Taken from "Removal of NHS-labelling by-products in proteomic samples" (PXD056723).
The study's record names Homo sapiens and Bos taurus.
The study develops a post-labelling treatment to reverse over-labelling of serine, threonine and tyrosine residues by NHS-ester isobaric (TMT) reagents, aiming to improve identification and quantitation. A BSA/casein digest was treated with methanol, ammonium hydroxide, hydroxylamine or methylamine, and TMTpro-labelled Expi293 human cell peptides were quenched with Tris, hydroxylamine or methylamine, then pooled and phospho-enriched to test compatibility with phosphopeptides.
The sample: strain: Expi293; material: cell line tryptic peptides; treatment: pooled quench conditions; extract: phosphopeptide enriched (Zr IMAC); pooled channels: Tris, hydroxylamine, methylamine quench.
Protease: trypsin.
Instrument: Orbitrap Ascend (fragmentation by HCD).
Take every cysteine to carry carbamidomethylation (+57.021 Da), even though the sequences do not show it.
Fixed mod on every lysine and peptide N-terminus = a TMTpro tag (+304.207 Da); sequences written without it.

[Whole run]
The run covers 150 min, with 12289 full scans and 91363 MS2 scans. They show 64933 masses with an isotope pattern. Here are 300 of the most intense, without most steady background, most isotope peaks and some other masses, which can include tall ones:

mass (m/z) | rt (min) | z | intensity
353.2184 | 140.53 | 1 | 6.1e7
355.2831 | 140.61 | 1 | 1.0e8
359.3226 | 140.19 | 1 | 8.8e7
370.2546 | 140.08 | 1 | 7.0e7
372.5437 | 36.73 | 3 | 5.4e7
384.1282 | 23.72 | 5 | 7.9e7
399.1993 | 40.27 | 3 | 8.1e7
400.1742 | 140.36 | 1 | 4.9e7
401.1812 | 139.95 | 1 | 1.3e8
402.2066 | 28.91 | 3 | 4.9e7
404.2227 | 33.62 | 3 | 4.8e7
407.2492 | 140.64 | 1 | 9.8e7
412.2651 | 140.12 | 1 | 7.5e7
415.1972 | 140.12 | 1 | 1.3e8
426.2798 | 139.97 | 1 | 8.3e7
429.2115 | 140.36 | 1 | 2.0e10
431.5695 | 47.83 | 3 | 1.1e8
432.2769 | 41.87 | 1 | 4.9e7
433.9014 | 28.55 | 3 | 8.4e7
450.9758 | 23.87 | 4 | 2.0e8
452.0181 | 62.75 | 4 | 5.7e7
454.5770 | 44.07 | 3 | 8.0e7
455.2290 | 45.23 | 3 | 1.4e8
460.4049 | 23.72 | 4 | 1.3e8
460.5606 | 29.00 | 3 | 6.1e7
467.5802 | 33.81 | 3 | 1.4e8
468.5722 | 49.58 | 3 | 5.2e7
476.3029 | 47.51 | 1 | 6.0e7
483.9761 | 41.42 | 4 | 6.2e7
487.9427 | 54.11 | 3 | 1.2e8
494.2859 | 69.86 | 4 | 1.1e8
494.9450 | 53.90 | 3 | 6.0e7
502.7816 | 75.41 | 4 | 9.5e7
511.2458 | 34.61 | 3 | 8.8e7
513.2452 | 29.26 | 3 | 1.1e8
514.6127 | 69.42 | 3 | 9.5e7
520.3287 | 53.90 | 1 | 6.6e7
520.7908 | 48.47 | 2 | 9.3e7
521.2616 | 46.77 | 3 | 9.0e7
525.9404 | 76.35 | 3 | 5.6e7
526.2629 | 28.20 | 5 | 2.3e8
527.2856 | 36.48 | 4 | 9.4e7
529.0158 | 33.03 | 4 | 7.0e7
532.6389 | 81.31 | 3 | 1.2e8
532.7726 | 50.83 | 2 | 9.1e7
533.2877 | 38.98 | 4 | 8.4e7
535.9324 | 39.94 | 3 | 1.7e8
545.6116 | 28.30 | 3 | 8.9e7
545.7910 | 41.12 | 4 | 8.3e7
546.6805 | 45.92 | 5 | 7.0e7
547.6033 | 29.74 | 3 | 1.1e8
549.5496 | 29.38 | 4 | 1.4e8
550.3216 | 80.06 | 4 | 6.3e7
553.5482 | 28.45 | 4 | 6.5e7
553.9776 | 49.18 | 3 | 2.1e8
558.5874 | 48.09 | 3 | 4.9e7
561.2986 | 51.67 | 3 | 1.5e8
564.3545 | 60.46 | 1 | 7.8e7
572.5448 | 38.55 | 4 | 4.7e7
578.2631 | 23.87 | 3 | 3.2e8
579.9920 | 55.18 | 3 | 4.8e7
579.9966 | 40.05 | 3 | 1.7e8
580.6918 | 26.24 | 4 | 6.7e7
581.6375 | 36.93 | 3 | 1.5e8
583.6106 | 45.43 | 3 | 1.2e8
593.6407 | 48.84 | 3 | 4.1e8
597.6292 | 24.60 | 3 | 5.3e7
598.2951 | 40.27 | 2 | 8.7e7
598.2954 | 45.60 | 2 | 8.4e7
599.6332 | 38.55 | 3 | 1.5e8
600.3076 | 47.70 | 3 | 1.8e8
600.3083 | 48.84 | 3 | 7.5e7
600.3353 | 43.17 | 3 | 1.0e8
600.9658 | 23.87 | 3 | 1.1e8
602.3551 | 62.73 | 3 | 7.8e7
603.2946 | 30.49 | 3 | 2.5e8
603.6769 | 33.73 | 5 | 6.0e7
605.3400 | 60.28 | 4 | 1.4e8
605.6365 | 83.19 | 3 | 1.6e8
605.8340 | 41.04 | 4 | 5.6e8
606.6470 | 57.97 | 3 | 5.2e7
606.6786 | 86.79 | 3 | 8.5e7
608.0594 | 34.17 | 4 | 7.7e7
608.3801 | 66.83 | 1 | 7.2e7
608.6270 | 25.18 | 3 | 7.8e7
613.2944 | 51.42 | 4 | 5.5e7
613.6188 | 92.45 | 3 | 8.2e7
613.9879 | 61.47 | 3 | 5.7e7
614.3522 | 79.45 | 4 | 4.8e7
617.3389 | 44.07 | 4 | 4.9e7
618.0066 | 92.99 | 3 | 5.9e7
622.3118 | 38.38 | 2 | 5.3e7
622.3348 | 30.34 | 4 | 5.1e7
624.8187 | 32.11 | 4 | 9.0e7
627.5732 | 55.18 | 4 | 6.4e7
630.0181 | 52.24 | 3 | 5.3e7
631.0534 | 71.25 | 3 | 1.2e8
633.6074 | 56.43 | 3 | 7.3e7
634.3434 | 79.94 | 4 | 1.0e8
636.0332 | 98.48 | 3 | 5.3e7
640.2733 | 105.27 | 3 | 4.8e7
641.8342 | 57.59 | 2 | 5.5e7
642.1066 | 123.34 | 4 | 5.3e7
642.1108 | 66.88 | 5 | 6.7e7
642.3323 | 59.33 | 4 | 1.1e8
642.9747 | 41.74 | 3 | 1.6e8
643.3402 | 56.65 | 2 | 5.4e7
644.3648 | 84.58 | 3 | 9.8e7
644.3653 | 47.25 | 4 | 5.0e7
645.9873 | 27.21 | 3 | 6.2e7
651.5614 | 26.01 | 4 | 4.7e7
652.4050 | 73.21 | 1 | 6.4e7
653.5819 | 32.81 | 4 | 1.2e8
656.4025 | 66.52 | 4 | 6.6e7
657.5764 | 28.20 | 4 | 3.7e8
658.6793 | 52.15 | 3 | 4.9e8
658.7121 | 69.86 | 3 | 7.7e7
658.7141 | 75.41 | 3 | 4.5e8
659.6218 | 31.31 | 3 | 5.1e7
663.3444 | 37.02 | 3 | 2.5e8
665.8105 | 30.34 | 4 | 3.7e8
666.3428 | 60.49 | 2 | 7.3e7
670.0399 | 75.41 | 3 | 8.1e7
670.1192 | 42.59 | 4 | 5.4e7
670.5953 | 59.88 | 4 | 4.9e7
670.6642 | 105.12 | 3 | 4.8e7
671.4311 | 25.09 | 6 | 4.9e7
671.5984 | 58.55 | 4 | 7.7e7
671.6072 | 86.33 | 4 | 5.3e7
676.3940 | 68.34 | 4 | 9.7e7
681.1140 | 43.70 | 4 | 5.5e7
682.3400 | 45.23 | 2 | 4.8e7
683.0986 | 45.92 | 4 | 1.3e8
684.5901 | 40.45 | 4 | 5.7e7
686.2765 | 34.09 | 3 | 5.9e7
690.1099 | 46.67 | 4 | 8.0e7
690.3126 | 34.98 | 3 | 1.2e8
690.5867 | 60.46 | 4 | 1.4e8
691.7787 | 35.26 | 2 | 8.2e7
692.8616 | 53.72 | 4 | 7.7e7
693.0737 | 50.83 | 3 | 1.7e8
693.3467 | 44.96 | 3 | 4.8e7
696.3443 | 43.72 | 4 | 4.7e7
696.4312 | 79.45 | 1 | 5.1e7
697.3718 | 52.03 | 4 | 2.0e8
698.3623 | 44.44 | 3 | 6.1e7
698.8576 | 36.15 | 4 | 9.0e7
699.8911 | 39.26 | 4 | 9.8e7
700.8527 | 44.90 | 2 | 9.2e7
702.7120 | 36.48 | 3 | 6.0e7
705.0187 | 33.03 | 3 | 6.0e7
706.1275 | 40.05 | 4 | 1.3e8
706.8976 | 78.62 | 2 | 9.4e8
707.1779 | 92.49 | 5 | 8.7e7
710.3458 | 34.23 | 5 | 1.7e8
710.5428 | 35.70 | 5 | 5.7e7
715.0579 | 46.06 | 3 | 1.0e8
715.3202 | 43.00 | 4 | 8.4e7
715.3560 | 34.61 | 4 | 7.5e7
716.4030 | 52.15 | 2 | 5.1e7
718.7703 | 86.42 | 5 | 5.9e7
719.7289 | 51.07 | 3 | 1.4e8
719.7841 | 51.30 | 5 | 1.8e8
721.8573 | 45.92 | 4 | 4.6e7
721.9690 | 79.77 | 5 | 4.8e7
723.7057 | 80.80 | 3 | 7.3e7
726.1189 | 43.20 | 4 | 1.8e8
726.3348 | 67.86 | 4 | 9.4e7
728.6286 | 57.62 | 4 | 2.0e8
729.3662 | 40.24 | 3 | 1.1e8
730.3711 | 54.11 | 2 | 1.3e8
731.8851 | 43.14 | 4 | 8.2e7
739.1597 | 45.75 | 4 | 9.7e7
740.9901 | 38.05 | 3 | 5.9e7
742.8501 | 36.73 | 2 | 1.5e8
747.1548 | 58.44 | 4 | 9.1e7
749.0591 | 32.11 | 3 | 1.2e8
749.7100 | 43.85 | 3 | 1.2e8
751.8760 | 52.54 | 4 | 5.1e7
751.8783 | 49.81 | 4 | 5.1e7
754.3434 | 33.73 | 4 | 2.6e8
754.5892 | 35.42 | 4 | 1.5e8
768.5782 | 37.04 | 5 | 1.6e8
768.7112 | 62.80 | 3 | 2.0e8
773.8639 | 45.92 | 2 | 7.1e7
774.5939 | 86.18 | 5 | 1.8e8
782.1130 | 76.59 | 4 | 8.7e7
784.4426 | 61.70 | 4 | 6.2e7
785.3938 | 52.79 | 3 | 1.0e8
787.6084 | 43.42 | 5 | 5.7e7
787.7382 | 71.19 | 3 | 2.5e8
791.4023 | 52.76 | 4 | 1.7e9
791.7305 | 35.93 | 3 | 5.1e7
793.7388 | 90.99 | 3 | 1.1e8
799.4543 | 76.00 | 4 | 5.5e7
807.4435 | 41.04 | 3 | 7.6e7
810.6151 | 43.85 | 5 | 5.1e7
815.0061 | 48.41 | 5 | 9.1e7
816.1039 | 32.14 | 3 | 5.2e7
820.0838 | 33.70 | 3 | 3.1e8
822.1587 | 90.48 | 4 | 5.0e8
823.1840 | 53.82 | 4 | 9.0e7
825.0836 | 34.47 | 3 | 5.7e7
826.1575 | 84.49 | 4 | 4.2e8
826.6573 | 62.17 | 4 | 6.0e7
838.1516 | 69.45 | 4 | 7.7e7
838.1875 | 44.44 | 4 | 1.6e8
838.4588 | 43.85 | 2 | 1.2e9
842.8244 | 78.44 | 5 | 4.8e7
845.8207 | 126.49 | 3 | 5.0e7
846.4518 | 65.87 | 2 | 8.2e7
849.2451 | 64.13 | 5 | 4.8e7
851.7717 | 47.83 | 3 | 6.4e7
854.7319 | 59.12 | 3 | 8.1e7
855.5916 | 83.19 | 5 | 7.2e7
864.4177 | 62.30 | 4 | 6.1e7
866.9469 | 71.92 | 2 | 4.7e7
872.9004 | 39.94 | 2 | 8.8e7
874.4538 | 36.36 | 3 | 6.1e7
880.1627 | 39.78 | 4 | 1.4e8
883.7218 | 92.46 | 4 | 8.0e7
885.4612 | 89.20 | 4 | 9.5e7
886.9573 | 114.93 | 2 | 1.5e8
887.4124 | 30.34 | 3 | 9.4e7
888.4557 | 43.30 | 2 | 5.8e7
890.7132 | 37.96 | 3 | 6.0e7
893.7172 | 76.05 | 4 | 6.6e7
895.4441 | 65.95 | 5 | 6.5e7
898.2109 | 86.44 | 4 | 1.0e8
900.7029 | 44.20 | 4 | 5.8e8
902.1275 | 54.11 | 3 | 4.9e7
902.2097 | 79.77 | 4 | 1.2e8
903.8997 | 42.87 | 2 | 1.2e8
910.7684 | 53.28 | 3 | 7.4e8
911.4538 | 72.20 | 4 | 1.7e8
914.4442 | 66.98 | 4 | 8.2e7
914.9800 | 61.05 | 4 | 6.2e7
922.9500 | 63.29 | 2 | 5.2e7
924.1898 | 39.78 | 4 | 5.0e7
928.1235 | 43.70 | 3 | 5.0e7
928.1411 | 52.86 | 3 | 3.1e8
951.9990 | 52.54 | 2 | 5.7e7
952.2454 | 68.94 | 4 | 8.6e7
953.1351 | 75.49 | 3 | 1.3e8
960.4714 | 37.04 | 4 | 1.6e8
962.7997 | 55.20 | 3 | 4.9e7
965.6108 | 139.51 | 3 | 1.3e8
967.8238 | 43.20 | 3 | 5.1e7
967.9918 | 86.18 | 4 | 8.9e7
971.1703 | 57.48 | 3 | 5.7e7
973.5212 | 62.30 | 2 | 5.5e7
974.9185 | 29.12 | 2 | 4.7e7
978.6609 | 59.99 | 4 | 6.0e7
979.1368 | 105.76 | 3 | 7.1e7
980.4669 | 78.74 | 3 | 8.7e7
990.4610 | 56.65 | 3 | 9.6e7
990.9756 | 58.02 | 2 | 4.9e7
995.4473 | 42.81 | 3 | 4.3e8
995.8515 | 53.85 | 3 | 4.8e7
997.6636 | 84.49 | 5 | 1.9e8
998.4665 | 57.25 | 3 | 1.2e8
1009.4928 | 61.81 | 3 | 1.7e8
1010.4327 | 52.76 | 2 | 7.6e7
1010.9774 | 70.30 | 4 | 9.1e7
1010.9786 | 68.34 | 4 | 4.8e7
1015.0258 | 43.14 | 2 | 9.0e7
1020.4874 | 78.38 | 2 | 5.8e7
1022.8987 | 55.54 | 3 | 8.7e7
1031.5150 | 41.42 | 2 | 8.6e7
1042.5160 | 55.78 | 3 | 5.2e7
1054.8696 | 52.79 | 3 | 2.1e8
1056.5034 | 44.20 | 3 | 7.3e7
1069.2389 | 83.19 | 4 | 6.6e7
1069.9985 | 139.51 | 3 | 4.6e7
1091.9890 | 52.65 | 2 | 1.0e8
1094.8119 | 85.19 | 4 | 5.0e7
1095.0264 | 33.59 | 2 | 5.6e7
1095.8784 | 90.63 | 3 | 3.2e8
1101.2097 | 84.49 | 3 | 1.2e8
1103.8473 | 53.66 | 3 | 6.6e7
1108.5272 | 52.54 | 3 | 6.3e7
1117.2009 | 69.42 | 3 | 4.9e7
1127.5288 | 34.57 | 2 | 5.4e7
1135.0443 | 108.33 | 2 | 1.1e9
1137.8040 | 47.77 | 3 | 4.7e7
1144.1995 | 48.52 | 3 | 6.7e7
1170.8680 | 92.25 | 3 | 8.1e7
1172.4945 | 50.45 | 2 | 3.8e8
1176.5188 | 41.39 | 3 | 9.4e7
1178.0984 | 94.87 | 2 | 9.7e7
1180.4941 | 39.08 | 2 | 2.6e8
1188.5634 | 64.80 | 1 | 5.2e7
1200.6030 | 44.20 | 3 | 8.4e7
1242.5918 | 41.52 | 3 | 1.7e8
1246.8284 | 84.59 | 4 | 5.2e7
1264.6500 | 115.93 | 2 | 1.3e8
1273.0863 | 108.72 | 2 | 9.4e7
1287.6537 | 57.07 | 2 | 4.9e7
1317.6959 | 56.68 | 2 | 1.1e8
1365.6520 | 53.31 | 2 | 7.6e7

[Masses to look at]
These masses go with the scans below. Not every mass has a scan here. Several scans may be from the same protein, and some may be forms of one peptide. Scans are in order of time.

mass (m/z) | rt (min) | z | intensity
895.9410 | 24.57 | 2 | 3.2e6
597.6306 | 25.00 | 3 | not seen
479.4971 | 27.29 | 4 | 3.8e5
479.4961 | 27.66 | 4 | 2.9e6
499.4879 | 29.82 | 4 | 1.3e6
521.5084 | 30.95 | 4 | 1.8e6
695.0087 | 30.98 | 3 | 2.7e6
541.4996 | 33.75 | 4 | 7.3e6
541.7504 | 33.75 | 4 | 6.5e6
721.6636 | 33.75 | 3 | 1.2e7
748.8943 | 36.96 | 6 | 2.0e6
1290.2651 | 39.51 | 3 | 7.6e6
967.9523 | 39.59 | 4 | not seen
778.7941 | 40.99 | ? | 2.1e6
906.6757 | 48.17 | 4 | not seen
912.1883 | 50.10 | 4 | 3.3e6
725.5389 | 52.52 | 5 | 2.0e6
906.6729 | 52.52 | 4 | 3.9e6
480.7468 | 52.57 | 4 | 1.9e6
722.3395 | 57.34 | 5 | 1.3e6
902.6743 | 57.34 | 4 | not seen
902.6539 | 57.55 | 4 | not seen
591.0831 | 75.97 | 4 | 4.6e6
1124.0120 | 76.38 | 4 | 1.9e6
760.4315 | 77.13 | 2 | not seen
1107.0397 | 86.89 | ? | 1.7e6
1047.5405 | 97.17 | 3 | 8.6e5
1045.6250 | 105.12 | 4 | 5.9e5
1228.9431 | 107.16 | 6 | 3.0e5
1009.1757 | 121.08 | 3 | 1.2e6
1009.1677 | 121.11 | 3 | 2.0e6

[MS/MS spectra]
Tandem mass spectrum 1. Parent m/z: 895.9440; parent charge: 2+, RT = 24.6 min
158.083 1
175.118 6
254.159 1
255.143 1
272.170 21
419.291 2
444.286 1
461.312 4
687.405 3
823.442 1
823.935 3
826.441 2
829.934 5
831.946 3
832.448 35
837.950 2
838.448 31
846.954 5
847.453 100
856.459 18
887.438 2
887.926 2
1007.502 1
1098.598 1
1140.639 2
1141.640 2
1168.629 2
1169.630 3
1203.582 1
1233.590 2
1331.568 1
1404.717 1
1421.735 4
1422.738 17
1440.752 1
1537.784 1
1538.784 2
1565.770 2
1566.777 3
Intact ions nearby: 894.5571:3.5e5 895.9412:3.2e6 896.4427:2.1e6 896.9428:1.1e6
Peak annotations: {"y1": 175.118, "y2-H2O": 254.159, "y2-NH3": 255.143, "y2": 272.170, "b1": 461.312, "b3": 687.405, "precursor-H3PO4²⁺": 846.954, "a9": 1140.639, "a9+i": 1141.640, "b9": 1168.629, "b12-H3PO4": 1421.735}
Possible identities:
1. RPEGPGAQAPSS(ph)PR - 85%
Source protein: Alpha-taxilin (TXLNA, P40222)

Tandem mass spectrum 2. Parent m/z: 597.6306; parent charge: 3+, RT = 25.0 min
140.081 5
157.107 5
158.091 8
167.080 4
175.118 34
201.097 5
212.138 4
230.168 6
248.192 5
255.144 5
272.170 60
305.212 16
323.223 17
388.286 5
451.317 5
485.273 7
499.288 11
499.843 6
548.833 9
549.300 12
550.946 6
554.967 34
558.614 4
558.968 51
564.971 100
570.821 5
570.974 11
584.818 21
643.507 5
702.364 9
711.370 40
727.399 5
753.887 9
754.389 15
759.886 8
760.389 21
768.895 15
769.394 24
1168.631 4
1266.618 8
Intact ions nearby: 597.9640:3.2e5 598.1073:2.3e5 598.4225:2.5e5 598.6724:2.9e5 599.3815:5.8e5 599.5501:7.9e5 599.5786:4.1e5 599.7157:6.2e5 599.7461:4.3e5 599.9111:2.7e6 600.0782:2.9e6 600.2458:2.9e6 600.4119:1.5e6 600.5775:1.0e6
Same neutral mass as scan 1, at another charge and at about the same time. The peaks in common include that scan's b9, y1 and y2.
Peak annotations: {"y1-H2O": 157.107, "y1-NH3": 158.091, "y1": 175.118, "y2-NH3": 255.144, "y2": 272.170, "whole tag": 305.212, "b7²⁺": 485.273, "b8²⁺": 549.300, "precursor-H3PO4³⁺": 564.971, "b9²⁺": 584.818, "b12-H3PO4²⁺": 711.370, "b4-NH3": 727.399, "b9": 1168.631}
Possible identities:
1. RPEGPGAQAPSS(ph)PR - 85%
Source protein: Alpha-taxilin (TXLNA, P40222)

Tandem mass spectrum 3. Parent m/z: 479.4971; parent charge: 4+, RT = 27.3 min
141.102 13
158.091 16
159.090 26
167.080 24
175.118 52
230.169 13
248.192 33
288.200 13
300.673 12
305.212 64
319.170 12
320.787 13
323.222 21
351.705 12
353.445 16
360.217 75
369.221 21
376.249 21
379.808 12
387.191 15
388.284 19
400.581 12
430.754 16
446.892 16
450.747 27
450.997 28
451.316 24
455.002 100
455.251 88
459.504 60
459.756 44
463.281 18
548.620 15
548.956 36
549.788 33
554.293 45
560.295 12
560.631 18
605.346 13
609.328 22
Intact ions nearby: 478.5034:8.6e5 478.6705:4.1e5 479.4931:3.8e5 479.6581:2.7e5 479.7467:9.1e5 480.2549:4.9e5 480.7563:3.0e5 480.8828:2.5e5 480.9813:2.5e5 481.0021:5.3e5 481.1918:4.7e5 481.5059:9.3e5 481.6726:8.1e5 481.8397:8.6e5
Peak annotations: {"y1-NH3": 158.091, "immonium W": 159.090, "y1": 175.118, "b3²⁺": 300.673, "whole tag": 305.212, "y6-NH3²⁺": 351.705, "y6²⁺": 360.217, "y3": 369.221, "b1": 376.249, "precursor-H3PO4⁴⁺": 455.002, "precursor-H3PO4⁴⁺+i": 455.251, "b2": 463.281, "b7-H3PO4²⁺": 549.788, "y5-NH3": 605.346, "y10-H3PO4²⁺": 609.328}
Possible identities:
1. ASHWSRS(ph)PPRPPR - 85%
2. ASHWS(ph)RSPPRPPR - 10%
The peaks do not settle the modification site.
Source protein: Cyclin-dependent kinase 11A (CDK11A, Q9UQ88) (or a close relative)

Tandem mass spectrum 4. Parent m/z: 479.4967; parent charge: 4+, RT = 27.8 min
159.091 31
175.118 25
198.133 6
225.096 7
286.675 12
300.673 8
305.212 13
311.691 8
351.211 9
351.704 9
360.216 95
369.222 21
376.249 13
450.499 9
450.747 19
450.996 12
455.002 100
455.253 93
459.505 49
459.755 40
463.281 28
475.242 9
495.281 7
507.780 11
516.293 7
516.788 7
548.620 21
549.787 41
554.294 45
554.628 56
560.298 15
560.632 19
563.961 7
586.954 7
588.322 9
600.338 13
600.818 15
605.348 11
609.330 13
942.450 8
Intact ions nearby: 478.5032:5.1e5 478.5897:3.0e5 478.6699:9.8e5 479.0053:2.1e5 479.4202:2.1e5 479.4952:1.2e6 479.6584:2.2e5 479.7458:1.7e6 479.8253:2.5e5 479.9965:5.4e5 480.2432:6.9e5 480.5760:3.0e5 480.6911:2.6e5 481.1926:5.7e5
Same precursor as scan 3 and at about the same time. Shared peaks include scan 3's b1, b2, b3²⁺, y1, y3 and y6²⁺.
Peak annotations: {"immonium W": 159.091, "y1": 175.118, "internal SH": 225.096, "b3²⁺": 300.673, "whole tag": 305.212, "y5²⁺": 311.691, "y3-H2O": 351.211, "y6-NH3²⁺": 351.704, "y6²⁺": 360.216, "y3": 369.222, "b1": 376.249, "precursor-H3PO4⁴⁺": 455.002, "precursor-H3PO4⁴⁺+i": 455.253, "b2": 463.281, "precursor-NH3⁴⁺": 475.242, "y9-H3PO4²⁺": 516.293, "b7-H3PO4²⁺": 549.787, "b3": 600.338, "y5-NH3": 605.348, "y10-H3PO4²⁺": 609.330}
Possible identities:
1. ASHWSRS(ph)PPRPPR - 95%
Source protein: Cyclin-dependent kinase 11A (CDK11A, Q9UQ88) (or a close relative)

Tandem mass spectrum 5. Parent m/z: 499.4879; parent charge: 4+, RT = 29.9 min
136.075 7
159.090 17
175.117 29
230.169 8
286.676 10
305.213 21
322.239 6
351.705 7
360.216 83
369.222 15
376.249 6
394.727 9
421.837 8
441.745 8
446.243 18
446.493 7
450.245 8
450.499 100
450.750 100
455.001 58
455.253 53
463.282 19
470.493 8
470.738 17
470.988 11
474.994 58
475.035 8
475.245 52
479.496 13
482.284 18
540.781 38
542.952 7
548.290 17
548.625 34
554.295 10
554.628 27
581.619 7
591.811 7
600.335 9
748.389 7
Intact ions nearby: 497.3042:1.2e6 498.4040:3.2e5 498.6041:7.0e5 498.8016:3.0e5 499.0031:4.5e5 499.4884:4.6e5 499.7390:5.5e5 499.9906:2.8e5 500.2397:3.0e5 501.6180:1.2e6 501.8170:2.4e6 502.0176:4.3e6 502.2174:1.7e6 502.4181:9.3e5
Against scan 3, the neutral mass is about 79.96 Da heavier. The peaks in common include that scan's b1, b2, y1, y3 and y6²⁺.
Peak annotations: {"immonium W": 159.090, "y1": 175.117, "whole tag": 305.213, "y6-NH3²⁺": 351.705, "y6²⁺": 360.216, "y3": 369.222, "b1": 376.249, "y7-H3PO4²⁺": 394.727, "b2": 463.282, "precursor-H3PO4⁴⁺": 474.994, "precursor-H3PO4⁴⁺+i": 475.245, "b3": 600.335}
Possible identities:
1. ASHWS(ph)RS(ph)PPRPPR - 98%
Source protein: Cyclin-dependent kinase 11A (CDK11A, Q9UQ88) (or a close relative)

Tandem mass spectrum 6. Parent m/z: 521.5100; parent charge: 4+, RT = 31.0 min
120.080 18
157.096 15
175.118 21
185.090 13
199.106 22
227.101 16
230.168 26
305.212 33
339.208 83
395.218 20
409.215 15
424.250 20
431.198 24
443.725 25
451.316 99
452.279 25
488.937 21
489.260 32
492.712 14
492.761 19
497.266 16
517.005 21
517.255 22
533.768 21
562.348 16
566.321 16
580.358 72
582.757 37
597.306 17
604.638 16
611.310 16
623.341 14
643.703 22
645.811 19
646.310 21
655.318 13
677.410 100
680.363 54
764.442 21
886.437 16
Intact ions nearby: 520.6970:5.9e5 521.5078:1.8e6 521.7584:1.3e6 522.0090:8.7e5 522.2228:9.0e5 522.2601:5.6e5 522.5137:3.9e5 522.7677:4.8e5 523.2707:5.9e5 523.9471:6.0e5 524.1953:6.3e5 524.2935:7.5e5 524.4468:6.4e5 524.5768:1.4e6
Peak annotations: {"immonium F": 120.080, "internal SP-CO": 157.096, "internal SP": 185.090, "internal PT": 199.106, "internal PE": 227.101, "whole tag": 305.212, "y3²⁺": 339.208, "b5²⁺": 409.215, "b6-H3PO4²⁺": 443.725, "y1": 451.316, "b1": 452.279, "b6²⁺": 492.712, "precursor-H2O⁴⁺": 517.005, "precursor-NH3⁴⁺": 517.255, "y2-H2O": 562.348, "b2": 566.321, "y2": 580.358, "b8-H2O²⁺": 582.757, "b3": 623.341, "y3": 677.410, "b4": 680.363, "y4": 764.442, "b6-H3PO4": 886.437}
Possible identities:
1. FNGGHS(ph)PTHSPEK - 99%
Source protein: CD2-associated protein (CD2AP, Q9Y5K6)

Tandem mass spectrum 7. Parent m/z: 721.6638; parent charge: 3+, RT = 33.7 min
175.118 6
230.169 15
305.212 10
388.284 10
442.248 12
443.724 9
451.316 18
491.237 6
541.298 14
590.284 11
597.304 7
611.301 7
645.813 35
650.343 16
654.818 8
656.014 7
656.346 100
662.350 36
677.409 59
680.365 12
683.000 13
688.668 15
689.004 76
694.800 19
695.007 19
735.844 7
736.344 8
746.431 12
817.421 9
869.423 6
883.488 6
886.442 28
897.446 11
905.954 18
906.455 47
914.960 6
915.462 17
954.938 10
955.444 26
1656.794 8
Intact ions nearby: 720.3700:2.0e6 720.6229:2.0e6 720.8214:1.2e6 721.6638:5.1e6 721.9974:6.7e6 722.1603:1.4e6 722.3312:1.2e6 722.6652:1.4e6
Relative to scan 6, this peptide measures about 79.96 Da heavier. Recurring here: that scan's b4, y1 and y3.
Peak annotations: {"whole tag": 305.212, "y5-H3PO4²⁺": 442.248, "b6-H3PO4²⁺": 443.724, "y1": 451.316, "y5²⁺": 491.237, "y7-H3PO4²⁺": 541.298, "y7²⁺": 590.284, "b9-H3PO4²⁺": 611.301, "b4-H2O": 662.350, "y3": 677.409, "b4": 680.365, "precursor-H3PO4³⁺": 689.004, "b10-H3PO4²⁺": 694.800, "y4-H3PO4": 746.431, "b5": 817.421, "y5-H3PO4": 883.488, "b6-H3PO4": 886.442}
Possible identities:
1. FNGGHS(ph)PTHS(ph)PEK - 99%
Source protein: CD2-associated protein (CD2AP, Q9Y5K6)

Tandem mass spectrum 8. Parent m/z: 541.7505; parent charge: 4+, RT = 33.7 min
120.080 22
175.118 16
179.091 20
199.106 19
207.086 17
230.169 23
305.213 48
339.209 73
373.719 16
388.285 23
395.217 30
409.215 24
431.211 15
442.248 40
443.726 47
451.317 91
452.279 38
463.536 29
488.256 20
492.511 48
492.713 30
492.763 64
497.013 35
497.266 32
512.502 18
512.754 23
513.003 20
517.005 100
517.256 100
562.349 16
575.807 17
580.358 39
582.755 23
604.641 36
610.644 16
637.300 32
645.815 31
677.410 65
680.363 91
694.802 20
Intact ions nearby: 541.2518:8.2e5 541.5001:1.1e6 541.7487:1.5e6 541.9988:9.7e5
Peak annotations: {"immonium F": 120.080, "internal PT": 199.106, "whole tag": 305.213, "y3²⁺": 339.209, "y4-H3PO4²⁺": 373.719, "b5²⁺": 409.215, "y5-H3PO4²⁺": 442.248, "b6-H3PO4²⁺": 443.726, "y1": 451.317, "b1": 452.279, "b6²⁺": 492.713, "precursor-H3PO4⁴⁺": 517.005, "precursor-H3PO4⁴⁺+i": 517.256, "y2-H2O": 562.349, "y2": 580.358, "b8-H2O²⁺": 582.755, "y3": 677.410, "b4": 680.363, "b10-H3PO4²⁺": 694.802}
Possible identities:
1. FNGGHS(ph)PTHS(ph)PEK via the M+1 peak - 98%
Source protein: CD2-associated protein (CD2AP, Q9Y5K6)

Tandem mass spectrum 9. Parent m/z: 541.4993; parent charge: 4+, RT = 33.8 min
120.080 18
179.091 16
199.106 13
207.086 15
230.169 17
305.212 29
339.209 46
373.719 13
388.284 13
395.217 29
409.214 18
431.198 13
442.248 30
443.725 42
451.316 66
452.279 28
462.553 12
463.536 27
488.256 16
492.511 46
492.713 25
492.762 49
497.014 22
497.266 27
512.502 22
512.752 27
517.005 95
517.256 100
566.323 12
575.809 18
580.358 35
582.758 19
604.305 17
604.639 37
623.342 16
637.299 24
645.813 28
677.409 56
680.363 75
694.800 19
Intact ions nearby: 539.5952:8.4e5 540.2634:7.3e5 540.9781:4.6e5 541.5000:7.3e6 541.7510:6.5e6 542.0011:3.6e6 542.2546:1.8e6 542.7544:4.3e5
The same neutral mass as scan 7, at another charge and at about the same time. Recurring here: that scan's b4, y1 and y3.
Peak annotations: {"immonium F": 120.080, "internal PT": 199.106, "whole tag": 305.212, "y3²⁺": 339.209, "y4-H3PO4²⁺": 373.719, "b5²⁺": 409.214, "y5-H3PO4²⁺": 442.248, "b6-H3PO4²⁺": 443.725, "y1": 451.316, "b1": 452.279, "b6²⁺": 492.713, "precursor-H3PO4⁴⁺": 517.005, "precursor-H3PO4⁴⁺+i": 517.256, "b2": 566.323, "y2": 580.358, "b8-H2O²⁺": 582.758, "b3": 623.342, "y3": 677.409, "b4": 680.363, "b10-H3PO4²⁺": 694.800}
Possible identities:
1. FNGGHS(ph)PTHS(ph)PEK - 98%
Source protein: CD2-associated protein (CD2AP, Q9Y5K6)

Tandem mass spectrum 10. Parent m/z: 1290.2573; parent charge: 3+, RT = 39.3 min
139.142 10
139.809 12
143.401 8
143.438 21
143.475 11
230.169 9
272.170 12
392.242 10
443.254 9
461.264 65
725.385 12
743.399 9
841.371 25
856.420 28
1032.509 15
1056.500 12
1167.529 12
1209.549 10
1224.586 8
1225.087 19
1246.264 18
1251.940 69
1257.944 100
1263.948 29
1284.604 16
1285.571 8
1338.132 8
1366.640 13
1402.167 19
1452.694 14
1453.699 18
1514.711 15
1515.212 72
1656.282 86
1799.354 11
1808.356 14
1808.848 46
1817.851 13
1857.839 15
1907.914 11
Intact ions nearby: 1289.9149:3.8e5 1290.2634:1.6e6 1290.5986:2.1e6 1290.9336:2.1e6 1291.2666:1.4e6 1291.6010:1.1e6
Peak annotations: {"y2": 272.170, "b1": 392.242, "b2-H3PO4": 461.264, "b5-H3PO4": 743.399, "b5": 841.371, "y9": 856.420, "y11": 1056.500, "y12-H2O": 1167.529, "y25²⁺": 1224.586, "y25²⁺+i": 1225.087, "y13": 1284.604, "y15": 1452.694, "y15+i": 1453.699, "y31²⁺": 1514.711}
Possible identities:
1. SS(ph)PGQPEAGPEGAQERPSQAAPAVEAEGPGSSQAPR - 90%
Source protein: Alpha-taxilin (TXLNA, P40222)

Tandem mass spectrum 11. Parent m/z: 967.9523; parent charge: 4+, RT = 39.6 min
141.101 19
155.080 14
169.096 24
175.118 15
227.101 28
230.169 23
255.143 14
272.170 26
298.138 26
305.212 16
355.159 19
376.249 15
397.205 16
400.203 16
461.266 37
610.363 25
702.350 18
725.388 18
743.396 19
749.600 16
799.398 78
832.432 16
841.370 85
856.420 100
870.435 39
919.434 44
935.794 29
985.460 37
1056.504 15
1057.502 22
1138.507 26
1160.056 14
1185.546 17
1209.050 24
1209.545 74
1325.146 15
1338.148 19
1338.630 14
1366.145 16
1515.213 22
The same neutral mass as scan 10, in a different charge state and at about the same time. Recurring here: that scan's b5, y2, y9 and y11.
Peak annotations: {"internal AP-CO": 141.101, "internal PG": 155.080, "internal AP": 169.096, "y1": 175.118, "internal PE": 227.101, "y2-NH3": 255.143, "y2": 272.170, "internal PEA": 298.138, "whole tag": 305.212, "internal QPE": 355.159, "internal PAVE": 397.205, "y8²⁺": 400.203, "b2-H3PO4": 461.266, "y7": 702.350, "b5-H3PO4": 743.396, "y8": 799.398, "b5": 841.370, "y9": 856.420, "y10": 985.460, "y11": 1056.504, "b8": 1138.507, "b21-H3PO4²⁺": 1160.056, "y12": 1185.546, "b21²⁺": 1209.050, "y14-NH3": 1338.630, "y28²⁺": 1366.145}
Possible identities:
1. SS(ph)PGQPEAGPEGAQERPSQAAPAVEAEGPGSSQAPR - 75%
2. S(ph)SPGQPEAGPEGAQERPSQAAPAVEAEGPGSSQAPR - 15%
The peaks do not settle the modification site.
Source protein: Alpha-taxilin (TXLNA, P40222)

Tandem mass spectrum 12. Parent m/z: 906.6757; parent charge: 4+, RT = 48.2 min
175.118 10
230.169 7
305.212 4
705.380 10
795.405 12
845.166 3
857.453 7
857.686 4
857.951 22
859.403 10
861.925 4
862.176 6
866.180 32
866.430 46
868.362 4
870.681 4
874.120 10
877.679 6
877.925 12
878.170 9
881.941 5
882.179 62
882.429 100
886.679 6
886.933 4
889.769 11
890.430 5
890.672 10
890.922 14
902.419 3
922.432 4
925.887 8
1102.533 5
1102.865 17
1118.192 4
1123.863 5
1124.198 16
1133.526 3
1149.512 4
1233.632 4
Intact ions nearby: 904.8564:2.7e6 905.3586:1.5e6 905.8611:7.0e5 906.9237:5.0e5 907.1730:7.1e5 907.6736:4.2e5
Peak annotations: {"y1": 175.118, "whole tag": 305.212, "b3": 705.380, "y7-CH4SO": 795.405, "y7": 859.403, "b12-H3PO4²⁺": 868.362, "precursor-H3PO4⁴⁺": 882.179, "precursor-H3PO4⁴⁺+i": 882.429, "precursor-NH3⁴⁺": 902.419, "b18³⁺": 922.432, "b13-H3PO4²⁺": 925.887, "y17-NH3²⁺": 1102.533, "b7-H3PO4": 1149.512}
Possible identities:
1. REDS(ph)MEDRGEEDDSLAIKPPQQM(ox)SR - 85%
Source protein: Cyclin-dependent kinase 11A (CDK11A, Q9UQ88) (or a close relative)

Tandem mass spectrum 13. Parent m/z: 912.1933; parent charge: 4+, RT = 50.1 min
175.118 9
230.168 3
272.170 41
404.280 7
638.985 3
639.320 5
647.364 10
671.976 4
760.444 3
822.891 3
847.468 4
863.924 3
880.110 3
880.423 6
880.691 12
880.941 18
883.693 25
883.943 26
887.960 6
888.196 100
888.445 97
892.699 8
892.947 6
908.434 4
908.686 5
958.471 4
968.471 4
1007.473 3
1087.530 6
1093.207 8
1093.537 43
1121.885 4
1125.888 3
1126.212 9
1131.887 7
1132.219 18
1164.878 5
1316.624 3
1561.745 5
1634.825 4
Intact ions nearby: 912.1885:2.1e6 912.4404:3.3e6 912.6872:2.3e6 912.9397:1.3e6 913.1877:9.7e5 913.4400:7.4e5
Peak annotations: {"y1": 175.118, "y2": 272.170, "b1": 404.280, "b3": 647.364, "b4": 760.444}
Possible identities:
1. VQDLSAGGQGSLTDSGPERRPEGPGAQAPSS(ph)PR - 45%
Source protein: Alpha-taxilin (TXLNA, P40222), if the peptide is right

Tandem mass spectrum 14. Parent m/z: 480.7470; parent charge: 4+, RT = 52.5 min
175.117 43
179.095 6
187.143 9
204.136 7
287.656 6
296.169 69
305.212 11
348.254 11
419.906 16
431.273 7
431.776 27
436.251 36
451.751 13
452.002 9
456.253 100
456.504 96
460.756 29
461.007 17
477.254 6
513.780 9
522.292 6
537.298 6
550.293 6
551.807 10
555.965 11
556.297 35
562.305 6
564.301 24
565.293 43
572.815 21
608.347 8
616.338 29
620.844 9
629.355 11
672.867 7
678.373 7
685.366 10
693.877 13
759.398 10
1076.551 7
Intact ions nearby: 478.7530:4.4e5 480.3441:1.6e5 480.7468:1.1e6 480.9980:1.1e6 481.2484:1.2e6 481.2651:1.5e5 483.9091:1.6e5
Peak annotations: {"y1": 175.117, "y4-NH3²⁺": 287.656, "y4²⁺": 296.169, "whole tag": 305.212, "b1": 436.251, "precursor-H3PO4⁴⁺": 456.253, "precursor-H3PO4⁴⁺+i": 456.504, "y3-NH3": 477.254, "y8-H3PO4²⁺": 522.292, "a2": 537.298, "b2": 565.293, "y9-H3PO4²⁺": 572.815, "b8-H3PO4²⁺": 616.338, "y10-H3PO4²⁺": 629.355, "b3": 678.373, "y11-H3PO4²⁺": 693.877}
Possible identities:
1. MEITIRNS(ph)PYRR - 99%
Source protein: Cyclin-dependent kinase 11A (CDK11A, Q9UQ88) (or a close relative)

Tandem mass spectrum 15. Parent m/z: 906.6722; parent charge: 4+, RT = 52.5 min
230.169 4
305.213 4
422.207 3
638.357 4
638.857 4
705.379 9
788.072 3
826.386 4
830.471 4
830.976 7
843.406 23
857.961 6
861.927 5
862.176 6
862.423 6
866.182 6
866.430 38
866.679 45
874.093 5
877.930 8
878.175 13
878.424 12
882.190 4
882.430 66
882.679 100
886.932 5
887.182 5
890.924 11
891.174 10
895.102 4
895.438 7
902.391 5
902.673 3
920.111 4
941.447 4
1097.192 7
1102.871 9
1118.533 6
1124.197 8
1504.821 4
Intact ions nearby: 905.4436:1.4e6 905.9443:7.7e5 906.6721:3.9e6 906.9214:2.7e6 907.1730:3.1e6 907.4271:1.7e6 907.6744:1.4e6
Peak annotations: {"whole tag": 305.213, "y7²⁺": 422.207, "y8²⁺": 638.357, "y8²⁺+i": 638.857, "b3": 705.379, "y7-NH3": 826.386, "y12²⁺": 830.471, "y12²⁺+i": 830.976, "y7": 843.406}
Possible identities:
1. REDS(ph)M(ox)EDRGEEDDSLAIKPPQQMSR - 55%
Source protein: Cyclin-dependent kinase 11A (CDK11A, Q9UQ88) (or a close relative), if the peptide is right

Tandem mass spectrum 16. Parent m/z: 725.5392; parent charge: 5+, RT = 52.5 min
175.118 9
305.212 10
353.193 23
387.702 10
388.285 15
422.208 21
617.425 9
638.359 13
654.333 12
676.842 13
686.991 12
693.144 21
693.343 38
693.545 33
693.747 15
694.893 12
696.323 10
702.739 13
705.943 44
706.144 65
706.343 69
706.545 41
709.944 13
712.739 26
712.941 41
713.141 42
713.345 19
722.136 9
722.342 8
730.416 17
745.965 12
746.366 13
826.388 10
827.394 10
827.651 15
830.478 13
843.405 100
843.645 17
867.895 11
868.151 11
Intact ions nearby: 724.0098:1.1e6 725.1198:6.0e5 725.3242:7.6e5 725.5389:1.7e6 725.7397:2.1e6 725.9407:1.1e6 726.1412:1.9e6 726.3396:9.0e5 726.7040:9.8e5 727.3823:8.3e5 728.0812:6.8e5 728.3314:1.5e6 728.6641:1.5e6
Peak annotations: {"y1": 175.118, "whole tag": 305.212, "b3²⁺": 353.193, "b4-H3PO4²⁺": 387.702, "y7²⁺": 422.208, "internal AIK": 617.425, "y8²⁺": 638.359, "y9²⁺": 694.893, "precursor-H3PO4⁵⁺": 705.943, "precursor-H3PO4⁵⁺+i": 706.144, "precursor-H3PO4⁵⁺+2i": 706.343, "precursor-H3PO4⁵⁺+3i": 706.545, "precursor-CH4SO⁵⁺": 712.739, "precursor-CH4SO⁵⁺+i": 712.941, "precursor-CH4SO⁵⁺+2i": 713.141, "precursor-CH4SO⁵⁺+3i": 713.345, "precursor-NH3⁵⁺": 722.136, "precursor-NH3⁵⁺+i": 722.342, "y10²⁺": 730.416, "b16³⁺": 745.965, "y7-NH3": 826.388, "y7-NH3+i": 827.394, "y12²⁺": 830.478, "y7": 843.405}
Possible identities:
1. REDS(ph)M(ox)EDRGEEDDSLAIKPPQQMSR - 85%
Source protein: Cyclin-dependent kinase 11A (CDK11A, Q9UQ88) (or a close relative)

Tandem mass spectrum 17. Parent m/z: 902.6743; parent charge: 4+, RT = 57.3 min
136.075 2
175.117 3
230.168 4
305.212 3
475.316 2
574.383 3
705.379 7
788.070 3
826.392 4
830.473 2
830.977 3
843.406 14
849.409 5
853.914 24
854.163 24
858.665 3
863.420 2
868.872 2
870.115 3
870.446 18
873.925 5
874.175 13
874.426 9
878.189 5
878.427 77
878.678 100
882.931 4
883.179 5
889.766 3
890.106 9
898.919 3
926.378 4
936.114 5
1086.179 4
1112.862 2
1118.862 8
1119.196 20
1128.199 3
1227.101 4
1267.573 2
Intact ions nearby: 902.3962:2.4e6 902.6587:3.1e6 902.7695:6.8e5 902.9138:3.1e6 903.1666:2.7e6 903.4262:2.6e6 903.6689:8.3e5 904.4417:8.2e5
Peak annotations: {"y1": 175.117, "whole tag": 305.212, "b3": 705.379, "y7-NH3": 826.392, "y12²⁺": 830.473, "y12²⁺+i": 830.977, "y7": 843.406, "precursor-H3PO4⁴⁺": 878.189}
Possible identities:
1. REDS(ph)MEDRGEEDDSLAIKPPQQMSR - 50%
2. REDSMEDRGEEDDS(ph)LAIKPPQQMSR - 10%
The peaks do not settle the modification site.
Source protein: Cyclin-dependent kinase 11A (CDK11A, Q9UQ88) (or a close relative), if the peptide is right

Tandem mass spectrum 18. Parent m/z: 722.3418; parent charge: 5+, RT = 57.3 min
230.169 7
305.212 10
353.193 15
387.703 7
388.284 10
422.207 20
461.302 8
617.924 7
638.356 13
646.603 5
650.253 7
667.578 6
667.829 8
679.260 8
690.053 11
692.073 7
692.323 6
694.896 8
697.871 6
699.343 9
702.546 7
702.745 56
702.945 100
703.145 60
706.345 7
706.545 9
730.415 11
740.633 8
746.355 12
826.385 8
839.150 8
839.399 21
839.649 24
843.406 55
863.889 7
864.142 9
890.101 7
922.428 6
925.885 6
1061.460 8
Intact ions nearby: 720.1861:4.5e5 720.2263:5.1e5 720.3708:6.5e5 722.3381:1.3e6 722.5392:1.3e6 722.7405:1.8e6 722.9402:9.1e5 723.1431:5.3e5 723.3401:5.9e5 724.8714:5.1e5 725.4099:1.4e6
Compared with scan 16, this peptide measures about 15.99 Da lighter. Shared peaks include scan 16's b3²⁺, y7, y7²⁺, y8²⁺, y9²⁺ and y10²⁺. Moved by the same mass, divided by the ion's charge: scan 16's b16³⁺ to 740.633.
Peak annotations: {"whole tag": 305.212, "b3²⁺": 353.193, "b4-H3PO4²⁺": 387.703, "y7²⁺": 422.207, "y8²⁺": 638.356, "b13³⁺": 650.253, "b14³⁺": 679.260, "y9²⁺": 694.896, "precursor-H3PO4⁵⁺": 702.745, "precursor-H3PO4⁵⁺+i": 702.945, "precursor-H3PO4⁵⁺+2i": 703.145, "y10²⁺": 730.415, "b16³⁺": 740.633, "y6": 746.355, "y7-NH3": 826.385, "y7": 843.406, "b18³⁺": 922.428, "b13-H3PO4²⁺": 925.885, "b16-H3PO4²⁺": 1061.460}
Possible identities:
1. REDS(ph)MEDRGEEDDSLAIKPPQQMSR - 85%
Source protein: Cyclin-dependent kinase 11A (CDK11A, Q9UQ88) (or a close relative)

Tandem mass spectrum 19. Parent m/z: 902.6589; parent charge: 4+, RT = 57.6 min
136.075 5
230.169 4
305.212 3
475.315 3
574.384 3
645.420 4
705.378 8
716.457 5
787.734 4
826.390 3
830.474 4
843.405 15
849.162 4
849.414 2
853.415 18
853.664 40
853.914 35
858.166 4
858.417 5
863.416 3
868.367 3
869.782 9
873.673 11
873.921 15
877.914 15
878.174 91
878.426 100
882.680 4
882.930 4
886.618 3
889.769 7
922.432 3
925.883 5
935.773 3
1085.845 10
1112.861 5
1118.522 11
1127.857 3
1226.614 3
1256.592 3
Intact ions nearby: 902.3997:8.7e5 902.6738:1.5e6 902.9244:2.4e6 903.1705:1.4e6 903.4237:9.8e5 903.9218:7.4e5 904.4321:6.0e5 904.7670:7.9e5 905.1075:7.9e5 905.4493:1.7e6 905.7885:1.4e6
Peak annotations: {"whole tag": 305.212, "b3": 705.378, "y18³⁺": 787.734, "y7-NH3": 826.390, "y12²⁺": 830.474, "y7": 843.405, "b12-H3PO4²⁺": 868.367, "precursor-H3PO4⁴⁺": 878.174, "precursor-H3PO4⁴⁺+i": 878.426, "b18³⁺": 922.432, "b13-H3PO4²⁺": 925.883}
Possible identities:
1. REDS(ph)MEDRGEEDDSLAIKPPQQMSR - 60%
Source protein: Cyclin-dependent kinase 11A (CDK11A, Q9UQ88) (or a close relative), if the peptide is right

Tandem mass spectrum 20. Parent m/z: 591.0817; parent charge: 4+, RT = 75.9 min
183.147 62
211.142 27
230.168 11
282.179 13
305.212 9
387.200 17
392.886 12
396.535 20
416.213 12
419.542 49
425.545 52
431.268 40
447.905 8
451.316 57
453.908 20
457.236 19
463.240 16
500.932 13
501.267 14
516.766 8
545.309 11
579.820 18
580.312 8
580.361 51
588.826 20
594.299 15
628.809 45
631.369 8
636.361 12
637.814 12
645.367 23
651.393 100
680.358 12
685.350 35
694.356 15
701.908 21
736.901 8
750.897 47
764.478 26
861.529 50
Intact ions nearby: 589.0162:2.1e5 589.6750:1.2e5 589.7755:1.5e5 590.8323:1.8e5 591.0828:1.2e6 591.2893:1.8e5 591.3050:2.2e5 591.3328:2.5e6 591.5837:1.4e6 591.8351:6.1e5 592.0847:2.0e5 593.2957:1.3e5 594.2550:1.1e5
Peak annotations: {"internal LP-CO": 183.147, "internal LP": 211.142, "internal PLA": 282.179, "whole tag": 305.212, "b7³⁺": 396.535, "b8³⁺": 425.545, "y5²⁺": 431.268, "y1": 451.316, "b9³⁺": 463.240, "b10³⁺": 500.932, "b10³⁺+i": 501.267, "b6-H2O²⁺": 516.766, "b7-H3PO4²⁺": 545.309, "y2": 580.361, "b8-H3PO4²⁺": 588.826, "b7²⁺": 594.299, "b8-H2O²⁺": 628.809, "b8²⁺": 637.814, "b9-H3PO4²⁺": 645.367, "y3": 651.393, "b9-H2O²⁺": 685.350, "b9²⁺": 694.356, "b10-H3PO4²⁺": 701.908, "b10²⁺": 750.897, "y4": 764.478, "y5": 861.529}
Possible identities:
1. HRSLT(ph)AHSLLPLAEK - 70%
2. HRS(ph)LTAHSLLPLAEK - 30%
The peaks do not settle the modification site.
Source protein: Ras GTPase-activating-like protein IQGAP3 (IQGAP3, Q86VI3)

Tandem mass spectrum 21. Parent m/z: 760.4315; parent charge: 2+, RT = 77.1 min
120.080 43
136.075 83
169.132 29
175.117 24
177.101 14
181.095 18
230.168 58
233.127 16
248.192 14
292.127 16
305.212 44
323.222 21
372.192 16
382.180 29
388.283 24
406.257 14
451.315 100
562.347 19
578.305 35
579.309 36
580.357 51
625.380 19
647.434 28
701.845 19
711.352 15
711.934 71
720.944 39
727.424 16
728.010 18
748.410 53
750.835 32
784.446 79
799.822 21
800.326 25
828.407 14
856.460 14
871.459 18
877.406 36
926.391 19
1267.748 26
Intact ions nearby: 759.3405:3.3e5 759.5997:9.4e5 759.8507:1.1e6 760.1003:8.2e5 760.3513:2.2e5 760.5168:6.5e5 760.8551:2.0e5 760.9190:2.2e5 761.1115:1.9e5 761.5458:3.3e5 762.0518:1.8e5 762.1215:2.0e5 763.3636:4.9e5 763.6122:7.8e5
Peak annotations: none made
Possible identities: no reliable match

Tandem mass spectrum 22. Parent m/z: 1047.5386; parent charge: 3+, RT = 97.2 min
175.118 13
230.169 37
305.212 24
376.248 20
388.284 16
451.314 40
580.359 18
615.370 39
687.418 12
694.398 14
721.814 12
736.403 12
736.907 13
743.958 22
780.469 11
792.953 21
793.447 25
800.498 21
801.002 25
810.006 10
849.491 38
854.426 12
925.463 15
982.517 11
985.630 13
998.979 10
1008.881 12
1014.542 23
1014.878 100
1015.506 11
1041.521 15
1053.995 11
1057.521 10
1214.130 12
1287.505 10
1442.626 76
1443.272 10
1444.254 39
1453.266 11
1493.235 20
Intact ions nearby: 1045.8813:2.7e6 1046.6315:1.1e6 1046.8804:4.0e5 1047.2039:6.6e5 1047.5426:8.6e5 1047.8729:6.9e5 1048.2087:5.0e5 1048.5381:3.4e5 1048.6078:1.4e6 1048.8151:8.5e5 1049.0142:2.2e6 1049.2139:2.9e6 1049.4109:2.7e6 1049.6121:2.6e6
Peak annotations: {"whole tag": 305.212, "b1": 376.248, "y1": 451.314, "y2": 580.359, "b4-H3PO4": 615.370, "b8-H3PO4²⁺": 687.418, "y3": 694.398, "y9²⁺": 721.814, "b8²⁺": 736.403, "b8²⁺+i": 736.907, "b9-H3PO4²⁺": 743.958, "b9²⁺": 792.953, "b9²⁺+i": 793.447, "b10-H3PO4²⁺": 800.498, "b10-H3PO4²⁺+i": 801.002, "b10²⁺": 849.491, "y4": 854.426, "y5": 925.463, "internal PTKQLL": 985.630, "precursor-H3PO4³⁺": 1014.542, "precursor-H3PO4³⁺+i": 1014.878, "precursor-NH3³⁺": 1041.521, "y15²⁺": 1214.130, "y9": 1442.626}
Possible identities:
1. ALGS(ph)PTKQLLPCEMACNEK via the M+1 peak - 98%
Source protein: N-acetylneuraminate-9-phosphate synthase (NANS, Q9NR45)

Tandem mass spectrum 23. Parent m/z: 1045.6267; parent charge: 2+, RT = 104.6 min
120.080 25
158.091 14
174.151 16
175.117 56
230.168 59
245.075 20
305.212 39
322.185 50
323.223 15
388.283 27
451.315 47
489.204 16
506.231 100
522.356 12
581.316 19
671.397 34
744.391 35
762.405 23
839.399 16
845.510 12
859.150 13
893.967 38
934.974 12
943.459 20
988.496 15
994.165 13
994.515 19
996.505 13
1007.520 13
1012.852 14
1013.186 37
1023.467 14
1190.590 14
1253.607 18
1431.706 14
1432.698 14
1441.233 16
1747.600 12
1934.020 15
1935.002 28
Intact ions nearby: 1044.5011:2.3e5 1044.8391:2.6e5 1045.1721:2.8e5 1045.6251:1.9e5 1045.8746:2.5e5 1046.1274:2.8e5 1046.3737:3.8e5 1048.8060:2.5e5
Peak annotations: {"immonium F": 120.080, "y1": 451.315, "b2": 581.316, "b6": 1007.520}
Possible identities:
1. FETEPVSKLK - 40%
Source protein: CD2-associated protein (CD2AP, Q9Y5K6), if the peptide is right

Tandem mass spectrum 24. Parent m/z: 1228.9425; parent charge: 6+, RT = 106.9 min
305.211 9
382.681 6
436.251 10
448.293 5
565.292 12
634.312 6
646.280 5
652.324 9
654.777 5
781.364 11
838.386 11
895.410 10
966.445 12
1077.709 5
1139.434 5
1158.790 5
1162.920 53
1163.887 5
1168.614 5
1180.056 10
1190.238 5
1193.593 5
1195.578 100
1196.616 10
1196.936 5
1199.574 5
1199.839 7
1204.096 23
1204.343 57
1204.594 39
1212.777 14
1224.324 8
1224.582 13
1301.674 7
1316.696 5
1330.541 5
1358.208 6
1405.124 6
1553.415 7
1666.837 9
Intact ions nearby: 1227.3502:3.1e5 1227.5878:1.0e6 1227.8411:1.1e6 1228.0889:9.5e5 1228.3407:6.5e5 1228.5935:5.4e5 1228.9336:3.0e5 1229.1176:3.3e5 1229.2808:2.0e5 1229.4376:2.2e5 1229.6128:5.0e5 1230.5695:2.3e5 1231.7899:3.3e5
Peak annotations: none made
Possible identities: no reliable match

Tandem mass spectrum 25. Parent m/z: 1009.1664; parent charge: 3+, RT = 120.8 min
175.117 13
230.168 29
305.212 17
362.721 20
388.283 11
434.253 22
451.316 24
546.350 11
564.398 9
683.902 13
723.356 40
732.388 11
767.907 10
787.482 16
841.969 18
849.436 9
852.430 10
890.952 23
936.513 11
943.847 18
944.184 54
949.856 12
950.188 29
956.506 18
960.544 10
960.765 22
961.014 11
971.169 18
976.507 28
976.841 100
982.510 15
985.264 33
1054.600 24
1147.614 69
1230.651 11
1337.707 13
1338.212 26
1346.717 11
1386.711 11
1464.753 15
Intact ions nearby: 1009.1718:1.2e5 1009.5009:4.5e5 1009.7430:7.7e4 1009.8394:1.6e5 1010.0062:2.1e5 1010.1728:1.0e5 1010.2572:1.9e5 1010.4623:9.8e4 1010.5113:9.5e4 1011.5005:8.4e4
Peak annotations: {"y1": 175.117, "whole tag": 305.212, "b1": 434.253, "b4-H3PO4": 723.356, "b7²⁺": 732.388, "b8²⁺": 767.907, "b9²⁺": 849.436, "y6": 852.430, "b10-H3PO4²⁺": 890.952, "precursor-H3PO4³⁺": 976.507, "y9": 1147.614, "y10-H3PO4": 1230.651, "y12-H3PO4": 1464.753}
Possible identities:
1. EYGS(ph)PLKAYT(ph)PVVVTQWYR - 90%
Source protein: Cyclin-dependent kinase 11A (CDK11A, Q9UQ88)

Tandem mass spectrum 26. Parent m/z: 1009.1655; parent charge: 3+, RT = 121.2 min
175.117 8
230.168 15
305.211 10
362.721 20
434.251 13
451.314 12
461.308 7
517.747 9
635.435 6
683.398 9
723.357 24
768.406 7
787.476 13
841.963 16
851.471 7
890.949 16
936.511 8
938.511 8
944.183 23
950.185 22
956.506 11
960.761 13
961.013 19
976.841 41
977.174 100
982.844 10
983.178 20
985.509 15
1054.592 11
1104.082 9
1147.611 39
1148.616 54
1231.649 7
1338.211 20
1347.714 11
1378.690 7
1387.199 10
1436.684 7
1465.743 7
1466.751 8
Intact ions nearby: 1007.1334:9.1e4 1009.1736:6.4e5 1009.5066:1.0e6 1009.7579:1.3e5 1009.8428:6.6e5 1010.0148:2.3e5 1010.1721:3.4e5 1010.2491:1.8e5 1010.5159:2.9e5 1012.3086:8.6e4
The same precursor as scan 25 and at about the same time. Recurring here: scan 25's b1, y1 and y9.
Peak annotations: {"y1": 175.117, "b1": 434.251, "b7-H3PO4²⁺": 683.398, "b4-H3PO4": 723.357, "b10-H3PO4²⁺": 890.949, "y9": 1147.611, "y9+i": 1148.616}
Possible identities:
1. EYGS(ph)PLKAYT(ph)PVVVTQWYR - 60%
2. EYGS(ph)PLKAY(ph)TPVVVTQWYR - 25%
The peaks do not settle the modification site.
Source protein: Cyclin-dependent kinase 11A (CDK11A, Q9UQ88)

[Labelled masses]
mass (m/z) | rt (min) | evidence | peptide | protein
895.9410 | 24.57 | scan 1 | RPEGPGAQAPSS(ph)PR | TXLNA
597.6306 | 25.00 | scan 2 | RPEGPGAQAPSS(ph)PR | TXLNA
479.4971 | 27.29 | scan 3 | ASHWSRS(ph)PPRPPR (site uncertain) | CDK11A (or a close relative)
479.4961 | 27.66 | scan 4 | ASHWSRS(ph)PPRPPR | CDK11A (or a close relative)
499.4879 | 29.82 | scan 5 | ASHWS(ph)RS(ph)PPRPPR | CDK11A (or a close relative)
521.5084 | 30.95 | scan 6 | FNGGHS(ph)PTHSPEK | CD2AP
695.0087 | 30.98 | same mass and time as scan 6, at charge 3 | FNGGHS(ph)PTHSPEK | CD2AP
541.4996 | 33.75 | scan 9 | FNGGHS(ph)PTHS(ph)PEK | CD2AP
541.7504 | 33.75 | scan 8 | FNGGHS(ph)PTHS(ph)PEK via the M+1 peak | CD2AP
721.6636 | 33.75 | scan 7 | FNGGHS(ph)PTHS(ph)PEK | CD2AP
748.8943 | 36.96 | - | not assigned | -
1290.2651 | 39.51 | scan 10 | SS(ph)PGQPEAGPEGAQERPSQAAPAVEAEGPGSSQAPR | TXLNA
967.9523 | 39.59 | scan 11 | SS(ph)PGQPEAGPEGAQERPSQAAPAVEAEGPGSSQAPR (site uncertain) | TXLNA
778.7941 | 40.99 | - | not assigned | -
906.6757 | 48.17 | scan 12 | REDS(ph)MEDRGEEDDSLAIKPPQQM(ox)SR | CDK11A (or a close relative)
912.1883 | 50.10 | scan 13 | VQDLSAGGQGSLTDSGPERRPEGPGAQAPSS(ph)PR (only a guess) | TXLNA, if the peptide is right
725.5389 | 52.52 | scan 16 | REDS(ph)M(ox)EDRGEEDDSLAIKPPQQMSR | CDK11A (or a close relative)
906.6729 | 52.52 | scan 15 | REDS(ph)M(ox)EDRGEEDDSLAIKPPQQMSR (uncertain) | CDK11A (or a close relative), if the peptide is right
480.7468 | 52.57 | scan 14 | MEITIRNS(ph)PYRR | CDK11A (or a close relative)
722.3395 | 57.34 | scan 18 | REDS(ph)MEDRGEEDDSLAIKPPQQMSR | CDK11A (or a close relative)
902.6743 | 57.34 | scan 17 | REDS(ph)MEDRGEEDDSLAIKPPQQMSR (only a guess) | CDK11A (or a close relative), if the peptide is right
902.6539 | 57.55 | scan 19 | REDS(ph)MEDRGEEDDSLAIKPPQQMSR (uncertain) | CDK11A (or a close relative), if the peptide is right
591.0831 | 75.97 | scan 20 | HRSLT(ph)AHSLLPLAEK (site uncertain) | IQGAP3
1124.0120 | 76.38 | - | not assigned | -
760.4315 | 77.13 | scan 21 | not assigned | -
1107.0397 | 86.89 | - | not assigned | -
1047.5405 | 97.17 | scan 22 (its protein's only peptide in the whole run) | ALGS(ph)PTKQLLPCEMACNEK via the M+1 peak | NANS (rests on one peptide)
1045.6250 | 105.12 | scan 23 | FETEPVSKLK (only a guess) | CD2AP, if the peptide is right
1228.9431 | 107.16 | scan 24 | not assigned | -
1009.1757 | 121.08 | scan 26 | EYGS(ph)PLKAYT(ph)PVVVTQWYR (site uncertain) | CDK11A
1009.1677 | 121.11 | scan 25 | EYGS(ph)PLKAYT(ph)PVVVTQWYR | CDK11A

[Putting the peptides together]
- Scans 1, 2, 10 and 11: 2 peptides of Alpha-taxilin (TXLNA, P40222). These scans cover residues 18-53 and 504-517 of its 546 residues. Scan 13 may belong here too.
- Scans 3, 4, 5, 12, 14, 16, 18, 25 and 26: 4 peptides of Cyclin-dependent kinase 11A (CDK11A, Q9UQ88). These scans cover residues 58-93, 216-228 and 574-592 of its 783 residues. 3 of the peptides could also come from a close relative. Scans 15, 17 and 19 may belong here too.